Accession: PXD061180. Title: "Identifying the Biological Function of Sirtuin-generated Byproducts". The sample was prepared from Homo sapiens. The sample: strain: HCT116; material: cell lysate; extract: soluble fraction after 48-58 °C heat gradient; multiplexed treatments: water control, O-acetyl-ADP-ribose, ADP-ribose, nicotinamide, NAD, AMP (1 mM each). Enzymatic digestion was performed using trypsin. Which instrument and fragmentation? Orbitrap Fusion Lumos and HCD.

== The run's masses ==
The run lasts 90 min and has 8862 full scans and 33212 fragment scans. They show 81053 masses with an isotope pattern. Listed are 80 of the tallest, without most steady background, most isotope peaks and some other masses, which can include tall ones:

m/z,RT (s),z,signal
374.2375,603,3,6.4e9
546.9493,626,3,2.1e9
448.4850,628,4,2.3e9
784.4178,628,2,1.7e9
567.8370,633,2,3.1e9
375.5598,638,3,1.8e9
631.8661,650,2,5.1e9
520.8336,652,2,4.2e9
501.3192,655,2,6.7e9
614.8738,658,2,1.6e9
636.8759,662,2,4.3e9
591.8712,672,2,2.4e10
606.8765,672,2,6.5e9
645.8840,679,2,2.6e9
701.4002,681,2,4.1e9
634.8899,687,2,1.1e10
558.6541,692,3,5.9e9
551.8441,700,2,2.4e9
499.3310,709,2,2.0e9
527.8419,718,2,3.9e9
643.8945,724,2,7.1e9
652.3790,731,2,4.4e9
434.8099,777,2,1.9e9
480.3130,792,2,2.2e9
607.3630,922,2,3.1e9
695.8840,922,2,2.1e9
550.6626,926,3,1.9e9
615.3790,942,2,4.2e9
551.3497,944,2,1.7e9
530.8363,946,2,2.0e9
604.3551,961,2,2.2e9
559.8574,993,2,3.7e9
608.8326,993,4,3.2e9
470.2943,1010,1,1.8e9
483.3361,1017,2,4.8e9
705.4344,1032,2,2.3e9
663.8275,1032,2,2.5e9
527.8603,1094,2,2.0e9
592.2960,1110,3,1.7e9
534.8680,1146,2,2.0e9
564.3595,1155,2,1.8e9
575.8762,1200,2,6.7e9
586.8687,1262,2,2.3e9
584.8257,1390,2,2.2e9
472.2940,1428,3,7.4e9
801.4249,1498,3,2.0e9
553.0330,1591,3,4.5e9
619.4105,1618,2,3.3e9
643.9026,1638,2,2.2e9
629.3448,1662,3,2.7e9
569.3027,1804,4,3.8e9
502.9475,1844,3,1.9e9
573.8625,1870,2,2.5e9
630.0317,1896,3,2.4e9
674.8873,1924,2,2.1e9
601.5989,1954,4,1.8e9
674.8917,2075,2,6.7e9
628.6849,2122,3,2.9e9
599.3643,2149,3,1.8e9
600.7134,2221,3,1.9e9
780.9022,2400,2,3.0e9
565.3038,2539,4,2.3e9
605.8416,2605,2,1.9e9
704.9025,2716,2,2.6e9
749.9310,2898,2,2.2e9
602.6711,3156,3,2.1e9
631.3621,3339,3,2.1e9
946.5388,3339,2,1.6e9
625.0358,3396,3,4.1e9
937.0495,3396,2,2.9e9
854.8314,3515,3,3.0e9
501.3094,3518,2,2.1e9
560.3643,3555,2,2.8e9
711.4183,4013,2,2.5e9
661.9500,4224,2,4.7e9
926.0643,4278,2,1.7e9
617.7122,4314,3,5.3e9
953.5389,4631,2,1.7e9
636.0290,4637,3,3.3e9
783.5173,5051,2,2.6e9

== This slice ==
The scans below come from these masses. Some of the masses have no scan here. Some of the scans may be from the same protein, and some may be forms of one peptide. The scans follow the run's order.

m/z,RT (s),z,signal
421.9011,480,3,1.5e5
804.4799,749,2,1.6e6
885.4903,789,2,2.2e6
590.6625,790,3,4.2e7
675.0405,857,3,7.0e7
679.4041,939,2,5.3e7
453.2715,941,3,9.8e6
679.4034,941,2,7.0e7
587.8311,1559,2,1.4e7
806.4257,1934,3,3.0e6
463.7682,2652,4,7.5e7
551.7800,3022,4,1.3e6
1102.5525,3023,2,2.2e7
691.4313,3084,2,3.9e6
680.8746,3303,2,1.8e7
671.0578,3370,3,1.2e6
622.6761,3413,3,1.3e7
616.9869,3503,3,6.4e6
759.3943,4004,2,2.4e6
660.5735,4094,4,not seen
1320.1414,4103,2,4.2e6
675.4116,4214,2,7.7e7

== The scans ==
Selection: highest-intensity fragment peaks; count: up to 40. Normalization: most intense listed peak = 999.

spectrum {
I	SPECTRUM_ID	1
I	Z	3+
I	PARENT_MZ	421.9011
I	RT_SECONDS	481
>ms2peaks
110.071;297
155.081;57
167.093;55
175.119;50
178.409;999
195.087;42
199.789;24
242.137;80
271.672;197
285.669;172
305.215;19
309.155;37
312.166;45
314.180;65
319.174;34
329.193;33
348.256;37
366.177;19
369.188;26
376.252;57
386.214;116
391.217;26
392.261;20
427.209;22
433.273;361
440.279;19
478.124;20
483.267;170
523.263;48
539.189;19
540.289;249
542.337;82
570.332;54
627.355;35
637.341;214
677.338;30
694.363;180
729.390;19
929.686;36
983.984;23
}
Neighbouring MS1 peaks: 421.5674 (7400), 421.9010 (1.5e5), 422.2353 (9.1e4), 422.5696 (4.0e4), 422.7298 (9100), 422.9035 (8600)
Peak assignments:
  110.071 imm(H)
  155.081 int GP
  167.093 int GH-CO
  175.119 y1
  195.087 int GH
  242.137 y5++
  285.669 b3++
  305.215 whole tag
  309.155 int GPGP
  312.166 y3-NH3
  314.180 b4++
  319.174 y7++
  329.193 y3
  348.256 a1
  369.188 y4-NH3
  376.252 b1
  386.214 y4
  391.217 b6++
  433.273 b2
  483.267 y5
  523.263 y6-NH3
  540.289 y6
  542.337 a3
  570.332 b3
  627.355 b4
  637.341 y7
  677.338 y8-NH3
  694.363 y8
Proposed sequence: (+304.21)-AGHGPGPGPGR
Confidence: very high

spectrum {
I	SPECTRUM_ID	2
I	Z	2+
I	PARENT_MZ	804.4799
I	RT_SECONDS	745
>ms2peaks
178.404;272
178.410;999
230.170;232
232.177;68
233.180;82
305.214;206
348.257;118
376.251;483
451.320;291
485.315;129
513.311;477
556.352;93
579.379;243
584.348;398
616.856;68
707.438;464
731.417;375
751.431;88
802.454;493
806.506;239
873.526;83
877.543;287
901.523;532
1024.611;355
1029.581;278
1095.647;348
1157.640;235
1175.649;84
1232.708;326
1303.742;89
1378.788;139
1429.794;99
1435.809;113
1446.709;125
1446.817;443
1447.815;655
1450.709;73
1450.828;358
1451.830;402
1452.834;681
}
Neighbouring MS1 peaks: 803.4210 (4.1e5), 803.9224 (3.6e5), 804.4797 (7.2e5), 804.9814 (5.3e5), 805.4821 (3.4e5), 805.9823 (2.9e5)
Peak assignments:
  305.214 whole tag
  348.257 a1
  376.251 b1
  451.320 y1
  485.315 a2
  513.311 b2
  556.352 a3
  579.379 y2
  584.348 b3
  616.856 y8++
  707.438 y3
  731.417 b4
  802.454 b5
  806.506 y4
  873.526 a6
  877.543 y5
  901.523 b6
  1024.611 y6
  1029.581 b7
  1095.647 y7
  1157.640 b8
  1232.708 y8
Proposed sequence: (+304.21)-AHAFAVQQK(+304.21)
Confidence: very high

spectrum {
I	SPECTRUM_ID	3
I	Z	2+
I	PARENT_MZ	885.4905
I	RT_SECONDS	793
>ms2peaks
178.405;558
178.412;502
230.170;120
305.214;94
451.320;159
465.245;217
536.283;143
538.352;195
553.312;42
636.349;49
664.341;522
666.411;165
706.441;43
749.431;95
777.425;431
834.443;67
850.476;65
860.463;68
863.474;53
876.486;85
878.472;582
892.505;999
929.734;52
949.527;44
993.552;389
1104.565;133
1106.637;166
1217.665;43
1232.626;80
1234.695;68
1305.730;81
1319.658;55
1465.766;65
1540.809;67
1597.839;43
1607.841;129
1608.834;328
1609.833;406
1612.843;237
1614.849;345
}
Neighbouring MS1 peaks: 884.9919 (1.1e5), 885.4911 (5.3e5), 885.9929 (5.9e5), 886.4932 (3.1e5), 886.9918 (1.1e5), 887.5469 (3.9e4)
Peak assignments:
  305.214 whole tag
  451.320 y1
  465.245 b1
  536.283 b2
  538.352 y2
  636.349 a3
  664.341 b3
  666.411 y3
  749.431 a4
  777.425 b4
  850.476 a5
  860.463 b5-H2O
  876.486 p-H2O++
  878.472 b5
  892.505 y5
  993.552 y6
  1104.565 b7
  1106.637 y7
  1217.665 y8-NH3
  1232.626 b8
  1234.695 y8
  1305.730 y9
  1319.658 b9
Proposed sequence: (+304.21)-C(+57.02)AQITPEQSK(+304.21)
Confidence: very high

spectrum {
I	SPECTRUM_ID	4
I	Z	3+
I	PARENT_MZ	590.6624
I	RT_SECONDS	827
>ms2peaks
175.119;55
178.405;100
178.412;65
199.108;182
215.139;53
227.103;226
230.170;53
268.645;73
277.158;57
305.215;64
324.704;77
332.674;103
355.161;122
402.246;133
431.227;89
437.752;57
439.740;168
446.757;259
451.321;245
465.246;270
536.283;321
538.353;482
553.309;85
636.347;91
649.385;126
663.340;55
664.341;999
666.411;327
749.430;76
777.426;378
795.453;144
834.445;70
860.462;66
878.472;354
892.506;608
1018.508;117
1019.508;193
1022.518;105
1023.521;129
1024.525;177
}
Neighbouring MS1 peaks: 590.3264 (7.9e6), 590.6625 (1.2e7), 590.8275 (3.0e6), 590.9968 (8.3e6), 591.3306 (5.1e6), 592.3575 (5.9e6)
Same neutral mass as scan 3, in a different charge state. Shared peaks include that scan's b2, b3, b4, b5, y1, y2, y3 and y5.
Peak assignments:
  199.108 int TP
  215.139 int IT
  227.103 int PE
  305.215 whole tag
  324.704 y3-H2O++
  355.161 int PEQ
  437.752 y5-H2O++
  446.757 y5++
  451.321 y1
  465.246 b1
  536.283 b2
  538.353 y2
  636.347 a3
  649.385 y3-NH3
  664.341 b3
  666.411 y3
  749.430 a4
  777.426 b4
  795.453 y4
  860.462 b5-H2O
  878.472 b5
  892.506 y5
Proposed sequence: (+304.21)-C(+57.02)AQITPEQSK(+304.21)
Confidence: very high

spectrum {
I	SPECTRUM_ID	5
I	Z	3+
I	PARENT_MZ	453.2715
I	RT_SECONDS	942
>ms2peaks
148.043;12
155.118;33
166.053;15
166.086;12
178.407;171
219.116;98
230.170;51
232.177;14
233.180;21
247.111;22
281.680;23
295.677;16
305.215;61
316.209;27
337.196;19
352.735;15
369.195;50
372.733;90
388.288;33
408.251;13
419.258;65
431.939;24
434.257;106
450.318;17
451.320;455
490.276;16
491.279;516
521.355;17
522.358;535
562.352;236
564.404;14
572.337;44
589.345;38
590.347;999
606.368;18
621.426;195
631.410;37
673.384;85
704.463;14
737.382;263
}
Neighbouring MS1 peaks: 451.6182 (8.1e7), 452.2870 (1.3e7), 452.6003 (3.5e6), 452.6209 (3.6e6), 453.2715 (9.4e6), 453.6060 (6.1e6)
Peak assignments:
  219.116 int VM(+15.99)-CO
  247.111 int VM(+15.99)
  305.215 whole tag
  431.939 p-CH4SO+++
  434.257 b1
  451.320 y1
  491.279 b2
  522.358 y2
  562.352 a3
  572.337 b3-H2O
  590.347 b3
  621.426 y3
  673.384 b4-CH4SO
  704.463 y4-CH4SO
  737.382 b4
Proposed sequence: (+304.21)-EGVM(+15.99)VAK(+304.21)
Confidence: very high

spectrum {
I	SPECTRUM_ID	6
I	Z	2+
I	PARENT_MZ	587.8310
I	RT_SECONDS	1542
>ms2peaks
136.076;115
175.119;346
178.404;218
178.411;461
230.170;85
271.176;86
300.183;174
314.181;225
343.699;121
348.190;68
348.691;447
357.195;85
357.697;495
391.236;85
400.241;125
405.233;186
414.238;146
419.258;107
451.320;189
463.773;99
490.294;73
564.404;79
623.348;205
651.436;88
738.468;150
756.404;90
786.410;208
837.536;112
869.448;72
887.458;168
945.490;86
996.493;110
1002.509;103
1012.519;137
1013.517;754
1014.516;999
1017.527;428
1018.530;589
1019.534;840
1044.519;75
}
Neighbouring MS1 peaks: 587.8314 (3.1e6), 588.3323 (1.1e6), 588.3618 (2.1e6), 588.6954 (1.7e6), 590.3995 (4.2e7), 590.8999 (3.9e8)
Peak assignments:
  136.076 imm(Y)
  175.119 y1
  271.176 y2-NH3
  419.258 b1
  623.348 b3
  756.404 y6
  786.410 b4
  869.448 b5-H2O
  887.458 b5
Proposed sequence: (+304.21)-NFGYTLR
Confidence: high

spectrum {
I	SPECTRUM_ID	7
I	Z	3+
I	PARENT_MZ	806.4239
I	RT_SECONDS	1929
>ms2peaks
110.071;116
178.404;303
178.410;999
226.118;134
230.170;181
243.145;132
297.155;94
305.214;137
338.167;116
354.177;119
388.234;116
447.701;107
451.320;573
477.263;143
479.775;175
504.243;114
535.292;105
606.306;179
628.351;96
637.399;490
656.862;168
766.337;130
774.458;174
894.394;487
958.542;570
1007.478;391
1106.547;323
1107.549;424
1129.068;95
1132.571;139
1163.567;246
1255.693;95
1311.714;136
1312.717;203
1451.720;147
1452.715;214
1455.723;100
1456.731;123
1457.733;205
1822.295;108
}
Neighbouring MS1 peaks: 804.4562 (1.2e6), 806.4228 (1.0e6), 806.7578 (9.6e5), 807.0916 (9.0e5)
Peak assignments:
  110.071 imm(H)
  226.118 int QP
  297.155 int PAQ
  305.214 whole tag
  354.177 int GPAQ
  451.320 y1
  477.263 b2
  479.775 y5++
  535.292 y6-NH3++
  606.306 b3
  637.399 y2
  766.337 b4
  774.458 y3
  894.394 b5
  958.542 y5
  1007.478 b6
  1106.547 b7
  1107.549 b7 M+1
  1163.567 b8
  1311.714 y9
  1312.717 y9 M+1
Proposed sequence: (+304.21)-GDEC(+57.02)QLVGPAQPSHWK(+304.21)
Confidence: very high

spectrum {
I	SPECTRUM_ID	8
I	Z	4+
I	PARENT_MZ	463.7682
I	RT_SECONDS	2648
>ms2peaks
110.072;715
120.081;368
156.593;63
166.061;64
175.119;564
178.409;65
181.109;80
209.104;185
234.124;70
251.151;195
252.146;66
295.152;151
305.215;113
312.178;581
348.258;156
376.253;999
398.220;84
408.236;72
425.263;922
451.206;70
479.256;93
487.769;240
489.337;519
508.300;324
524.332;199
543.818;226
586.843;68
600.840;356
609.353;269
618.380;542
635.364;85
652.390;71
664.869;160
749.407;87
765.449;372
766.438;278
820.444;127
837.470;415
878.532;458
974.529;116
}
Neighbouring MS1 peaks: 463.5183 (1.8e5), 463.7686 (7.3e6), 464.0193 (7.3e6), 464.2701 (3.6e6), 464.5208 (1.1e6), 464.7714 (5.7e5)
Peak assignments:
  110.072 imm(H)
  120.081 imm(F)
  156.593 y2++
  175.119 y1
  181.109 int HA-CO
  209.104 int HA
  251.151 int LH
  295.152 y2-NH3
  305.215 whole tag
  312.178 y2
  348.258 a1
  376.253 b1
  398.220 int FLH
  408.236 y3-NH3
  425.263 y3
  451.206 int HANQ
  479.256 y8-NH3++
  487.769 y8++
  489.337 b2
  508.300 b6++
  524.332 y4
  543.818 b7++
  600.840 b8++
  618.380 b3
  635.364 y5-NH3
  652.390 y5
  664.869 b9++
  749.407 y6-NH3
  765.449 b4
  766.438 y6
  820.444 y7-NH3
  837.470 y7
  878.532 b5
  974.529 y8
Proposed sequence: (+304.21)-ALEFLHANQVIHR
Confidence: very high

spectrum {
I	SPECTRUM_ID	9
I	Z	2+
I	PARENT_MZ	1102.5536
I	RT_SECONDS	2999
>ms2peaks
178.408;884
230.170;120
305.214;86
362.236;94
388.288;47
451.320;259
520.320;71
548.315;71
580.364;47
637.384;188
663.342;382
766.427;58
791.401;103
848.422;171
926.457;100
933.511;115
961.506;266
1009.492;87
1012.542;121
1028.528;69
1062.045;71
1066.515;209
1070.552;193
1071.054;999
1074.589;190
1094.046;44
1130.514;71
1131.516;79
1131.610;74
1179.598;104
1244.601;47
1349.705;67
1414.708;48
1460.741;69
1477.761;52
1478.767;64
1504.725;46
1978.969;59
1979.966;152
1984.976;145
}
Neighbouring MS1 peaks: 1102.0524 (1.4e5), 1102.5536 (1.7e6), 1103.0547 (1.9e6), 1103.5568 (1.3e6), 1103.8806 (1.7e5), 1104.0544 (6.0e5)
Peak assignments:
  305.214 whole tag
  362.236 b1
  451.320 y1
  520.320 a2
  548.315 b2
  580.364 y2
  637.384 y3
  663.342 b3
  766.427 y4
  791.401 b4
  848.422 b5
  926.457 y5
  933.511 a6
  961.506 b6
  1009.492 y6-CH4SO
  1066.515 y7-CH4SO
  1070.552 p-CH4SO++
  1074.589 b7
  1094.046 p-NH3++
  1130.514 y7
  1131.516 y7 M+1
  1131.610 b8
  1179.598 y8-CH4SO
  1349.705 y10-CH4SO
  1477.761 y11-CH4SO
  1478.767 y11-CH4SO M+1
Proposed sequence: (+304.21)-GWDQGLLGM(+15.99)C(+57.02)EGEK(+304.21)
Confidence: very high

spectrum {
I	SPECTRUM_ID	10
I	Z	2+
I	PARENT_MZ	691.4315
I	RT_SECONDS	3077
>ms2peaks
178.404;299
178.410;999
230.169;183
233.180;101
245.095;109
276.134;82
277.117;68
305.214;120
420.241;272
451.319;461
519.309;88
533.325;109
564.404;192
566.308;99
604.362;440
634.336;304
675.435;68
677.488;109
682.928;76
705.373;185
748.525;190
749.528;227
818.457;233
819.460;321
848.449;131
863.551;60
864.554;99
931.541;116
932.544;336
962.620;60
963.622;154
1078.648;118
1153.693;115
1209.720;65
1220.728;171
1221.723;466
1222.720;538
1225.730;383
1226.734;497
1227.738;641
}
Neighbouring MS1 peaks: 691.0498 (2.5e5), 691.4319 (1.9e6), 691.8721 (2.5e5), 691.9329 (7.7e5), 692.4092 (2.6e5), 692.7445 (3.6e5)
Peak assignments:
  305.214 whole tag
  420.241 b1
  451.319 y1
  519.309 b2
  564.404 y2
  634.336 b3
  677.488 y3
  705.373 b4
  748.525 y4
  818.457 b5
  863.551 y5
  931.541 b6
  962.620 y6
Proposed sequence: (+304.21)-DVDALLK(+304.21)
Confidence: very high

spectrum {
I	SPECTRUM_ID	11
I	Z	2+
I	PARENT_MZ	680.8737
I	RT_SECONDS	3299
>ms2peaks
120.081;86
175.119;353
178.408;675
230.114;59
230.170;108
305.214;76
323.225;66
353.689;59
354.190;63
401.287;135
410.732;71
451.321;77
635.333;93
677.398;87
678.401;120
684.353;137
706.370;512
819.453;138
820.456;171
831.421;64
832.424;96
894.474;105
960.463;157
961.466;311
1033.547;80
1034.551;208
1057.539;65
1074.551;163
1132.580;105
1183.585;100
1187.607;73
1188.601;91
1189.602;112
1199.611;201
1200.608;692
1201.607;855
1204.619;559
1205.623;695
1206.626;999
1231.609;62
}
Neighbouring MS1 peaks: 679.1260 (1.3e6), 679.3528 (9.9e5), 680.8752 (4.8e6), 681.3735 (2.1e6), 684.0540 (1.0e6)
Peak assignments:
  120.081 imm(F)
  175.119 y1
  305.214 whole tag
  401.287 y3
  677.398 y5
  684.353 b3
  831.421 b4
  960.463 b5
Proposed sequence: (+304.21)-YSEFELLR
Confidence: high

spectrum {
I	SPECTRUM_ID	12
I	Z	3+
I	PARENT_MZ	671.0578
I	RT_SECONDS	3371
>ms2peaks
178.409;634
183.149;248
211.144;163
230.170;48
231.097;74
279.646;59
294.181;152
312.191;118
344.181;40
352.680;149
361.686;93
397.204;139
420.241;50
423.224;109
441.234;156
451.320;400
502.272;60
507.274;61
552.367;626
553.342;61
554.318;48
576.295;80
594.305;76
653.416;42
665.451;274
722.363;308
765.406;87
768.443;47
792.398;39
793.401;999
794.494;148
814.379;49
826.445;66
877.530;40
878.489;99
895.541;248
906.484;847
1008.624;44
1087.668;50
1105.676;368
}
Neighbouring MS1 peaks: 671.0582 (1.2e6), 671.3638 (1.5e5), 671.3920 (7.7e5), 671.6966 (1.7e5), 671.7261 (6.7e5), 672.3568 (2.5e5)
Peak assignments:
  183.149 int IP-CO
  211.144 int IP
  231.097 int TE
  294.181 int PIT-H2O
  312.191 int PIT
  344.181 int ITE
  420.241 b1
  441.234 int PITE
  451.320 y1
  507.274 b2
  552.367 y2
  553.342 y7++
  554.318 int PITEL
  576.295 b3-H2O
  594.305 b3
  665.451 y3
  722.363 b4
  765.406 a5
  793.401 b5
  794.494 y4
  877.530 y5-H2O
  878.489 a6
  895.541 y5
  906.484 b6
  1008.624 y6
  1087.668 y7-H2O
  1105.676 y7
Proposed sequence: (+304.21)-DSSQAIPITELTK(+304.21)
Confidence: very high

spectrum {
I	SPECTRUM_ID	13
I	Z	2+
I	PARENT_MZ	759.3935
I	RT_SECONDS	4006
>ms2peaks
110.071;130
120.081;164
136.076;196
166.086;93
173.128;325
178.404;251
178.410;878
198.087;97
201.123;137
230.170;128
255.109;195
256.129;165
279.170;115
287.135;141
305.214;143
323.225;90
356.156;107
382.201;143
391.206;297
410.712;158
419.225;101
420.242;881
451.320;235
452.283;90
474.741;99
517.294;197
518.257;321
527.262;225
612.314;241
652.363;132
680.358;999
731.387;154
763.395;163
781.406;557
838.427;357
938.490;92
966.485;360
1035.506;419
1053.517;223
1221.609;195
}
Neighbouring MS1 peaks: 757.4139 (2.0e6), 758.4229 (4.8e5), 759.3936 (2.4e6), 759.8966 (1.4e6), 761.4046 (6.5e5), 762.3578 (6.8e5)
Peak assignments:
  120.081 imm(F)
  136.076 imm(Y)
  166.086 y1
  173.128 int SL-CO
  201.123 int SL
  279.170 y2
  287.135 int TGQ
  305.214 whole tag
  420.242 b1
  517.294 b2
  652.363 a3
  680.358 b3
  763.395 b4-H2O
  781.406 b4
  838.427 b5
  938.490 a6
  966.485 b6
  1035.506 b7-H2O
  1053.517 b7
  1221.609 b9-H2O
Proposed sequence: (+304.21)-DPYTGQSVSLF
Confidence: very high

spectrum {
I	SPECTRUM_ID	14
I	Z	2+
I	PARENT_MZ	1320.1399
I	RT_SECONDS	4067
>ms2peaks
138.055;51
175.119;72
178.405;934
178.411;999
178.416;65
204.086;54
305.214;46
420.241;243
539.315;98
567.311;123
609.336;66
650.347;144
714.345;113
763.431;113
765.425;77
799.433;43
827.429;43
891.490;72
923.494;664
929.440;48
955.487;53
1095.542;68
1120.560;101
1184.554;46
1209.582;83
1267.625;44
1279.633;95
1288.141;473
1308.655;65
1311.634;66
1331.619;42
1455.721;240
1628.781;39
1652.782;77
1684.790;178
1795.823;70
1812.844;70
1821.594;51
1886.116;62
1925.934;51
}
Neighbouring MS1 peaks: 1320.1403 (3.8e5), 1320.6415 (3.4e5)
Peak assignments:
  175.119 y1
  305.214 whole tag
  420.241 b1
  539.315 a2
  567.311 b2
  609.336 y5
  650.347 b3-CH4SO
  714.345 b3
  763.431 b4-CH4SO
  765.425 y7
  799.433 a4
  827.429 b4
  891.490 b5-CH4SO
  923.494 y9
  955.487 b5
  1095.542 y11
  1120.560 b8-CH4SO
  1184.554 b8
  1209.582 y12
  1267.625 b9-CH4SO
  1288.141 p-CH4SO++
  1308.655 y13
  1311.634 p-NH3++
  1331.619 b9
  1455.721 y14
  1652.782 b13-CH4SO
  1684.790 y17
  1795.823 y18-NH3
  1812.844 y18
  1925.934 y19
Proposed sequence: (+304.21)-DFM(+15.99)IQGGDFVNGDGTGVASIYR
Confidence: very high

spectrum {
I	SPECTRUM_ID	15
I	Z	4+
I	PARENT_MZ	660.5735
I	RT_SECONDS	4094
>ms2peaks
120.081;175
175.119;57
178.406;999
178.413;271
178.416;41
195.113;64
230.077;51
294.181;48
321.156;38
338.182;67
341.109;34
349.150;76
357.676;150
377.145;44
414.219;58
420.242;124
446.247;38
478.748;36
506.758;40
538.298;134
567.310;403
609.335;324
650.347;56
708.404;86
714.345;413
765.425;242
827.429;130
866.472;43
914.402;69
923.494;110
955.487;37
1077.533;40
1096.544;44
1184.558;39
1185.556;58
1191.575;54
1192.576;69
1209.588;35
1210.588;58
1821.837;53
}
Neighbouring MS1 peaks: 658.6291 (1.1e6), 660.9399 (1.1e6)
The same neutral mass as scan 14, at another charge and at about the same time. The peaks in common include scan 14's b4, b5, b8, y1, y5, y7, y9 and y12.
Peak assignments:
  120.081 imm(F)
  175.119 y1
  230.077 int GGD
  321.156 y2-NH3
  338.182 y2
  377.145 int GGDF
  420.242 b1
  538.298 y4
  567.310 b2
  609.335 y5
  650.347 b3-CH4SO
  708.404 y6
  714.345 b3
  765.425 y7
  827.429 b4
  866.472 y8
  923.494 y9
  955.487 b5
  1077.533 y11-H2O
  1184.558 b8
  1191.575 y12-H2O
  1192.576 y12-H2O M+1
  1209.588 y12
Proposed sequence: (+304.21)-DFM(+15.99)IQGGDFVNGDGTGVASIYR
Confidence: very high

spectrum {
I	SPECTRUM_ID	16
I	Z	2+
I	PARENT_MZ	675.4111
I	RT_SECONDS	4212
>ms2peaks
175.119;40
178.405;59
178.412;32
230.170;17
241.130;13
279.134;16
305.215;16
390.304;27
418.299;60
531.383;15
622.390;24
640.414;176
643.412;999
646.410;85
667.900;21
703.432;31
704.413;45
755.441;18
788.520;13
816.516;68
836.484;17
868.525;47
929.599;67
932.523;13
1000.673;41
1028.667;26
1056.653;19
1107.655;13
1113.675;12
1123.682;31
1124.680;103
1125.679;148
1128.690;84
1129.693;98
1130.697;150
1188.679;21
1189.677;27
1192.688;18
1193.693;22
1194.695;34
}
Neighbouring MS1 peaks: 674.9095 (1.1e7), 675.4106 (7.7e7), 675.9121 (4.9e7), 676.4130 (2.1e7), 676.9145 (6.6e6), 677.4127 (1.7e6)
Peak assignments:
  175.119 y1
  305.215 whole tag
  390.304 a1
  418.299 b1
  531.383 b2
  640.414 y6-CH4SO
  643.412 p-CH4SO++
  646.410 b3
  703.432 b4
  704.413 y6
  755.441 y7-CH4SO
  788.520 a5
  816.516 b5
  868.525 y8-CH4SO
  929.599 b6
  932.523 y8
  1000.673 a7
  1028.667 b7
Proposed sequence: (+304.21)-IIDGLLVM(+15.99)R
Confidence: very high

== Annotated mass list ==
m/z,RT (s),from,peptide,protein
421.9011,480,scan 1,(+304.21)-AGHGPGPGPGR,TADA3
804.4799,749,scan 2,(+304.21)-AHAFAVQQK(+304.21),PLEC
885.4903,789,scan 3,(+304.21)-C(+57.02)AQITPEQSK(+304.21),PAK2 (or a close relative)
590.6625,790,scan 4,(+304.21)-C(+57.02)AQITPEQSK(+304.21),PAK2 (or a close relative)
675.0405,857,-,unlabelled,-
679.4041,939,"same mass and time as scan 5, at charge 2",(+304.21)-EGVM(+15.99)VAK(+304.21),PLEC (or a close relative)
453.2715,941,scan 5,(+304.21)-EGVM(+15.99)VAK(+304.21),PLEC (or a close relative)
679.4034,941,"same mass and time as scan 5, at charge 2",(+304.21)-EGVM(+15.99)VAK(+304.21),PLEC (or a close relative)
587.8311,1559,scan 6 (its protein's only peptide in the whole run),(+304.21)-NFGYTLR,SERPIND1 (rests on one peptide)
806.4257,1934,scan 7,(+304.21)-GDEC(+57.02)QLVGPAQPSHWK(+304.21),PLEC
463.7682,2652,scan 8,(+304.21)-ALEFLHANQVIHR,PAK2
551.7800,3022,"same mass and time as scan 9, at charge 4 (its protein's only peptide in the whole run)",(+304.21)-GWDQGLLGM(+15.99)C(+57.02)EGEK(+304.21),FKBP2 (rests on one peptide)
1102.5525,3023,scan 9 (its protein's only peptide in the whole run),(+304.21)-GWDQGLLGM(+15.99)C(+57.02)EGEK(+304.21),FKBP2 (rests on one peptide)
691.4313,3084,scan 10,(+304.21)-DVDALLK(+304.21),TADA3
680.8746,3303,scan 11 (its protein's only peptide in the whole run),(+304.21)-YSEFELLR,SNX4 (rests on one peptide)
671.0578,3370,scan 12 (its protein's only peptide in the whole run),(+304.21)-DSSQAIPITELTK(+304.21),ZNF8 (rests on one peptide)
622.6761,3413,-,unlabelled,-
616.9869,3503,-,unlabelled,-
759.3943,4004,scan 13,(+304.21)-DPYTGQSVSLF,PLEC
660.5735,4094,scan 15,(+304.21)-DFM(+15.99)IQGGDFVNGDGTGVASIYR,PPIH
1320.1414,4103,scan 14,(+304.21)-DFM(+15.99)IQGGDFVNGDGTGVASIYR,PPIH
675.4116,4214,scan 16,(+304.21)-IIDGLLVM(+15.99)R,PPIH

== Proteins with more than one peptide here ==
- Scans 1 and 10: 2 peptides of Transcriptional adapter 3 (TADA3, O75528). These scans cover residues 110-120 and 236-242 of its 432 residues.
- Scans 2, 5, 7 and 13: 4 peptides of Plectin (PLEC, Q15149). These scans cover residues 22-28, 962-977, 2190-2198 and 3244-3254 of its 4684 residues. 1 of the peptides could also come from a close relative.
- Scans 3, 4 and 8: 2 peptides of Serine/threonine-protein kinase PAK 2 (PAK2, Q13177). These scans cover residues 355-367 and 390-399 of its 524 residues. 1 of the peptides could also come from a close relative.
- Scans 14, 15 and 16: 2 peptides of Peptidyl-prolyl cis-trans isomerase H (PPIH, O43447). These scans cover residues 71-92 and 144-152 of its 177 residues.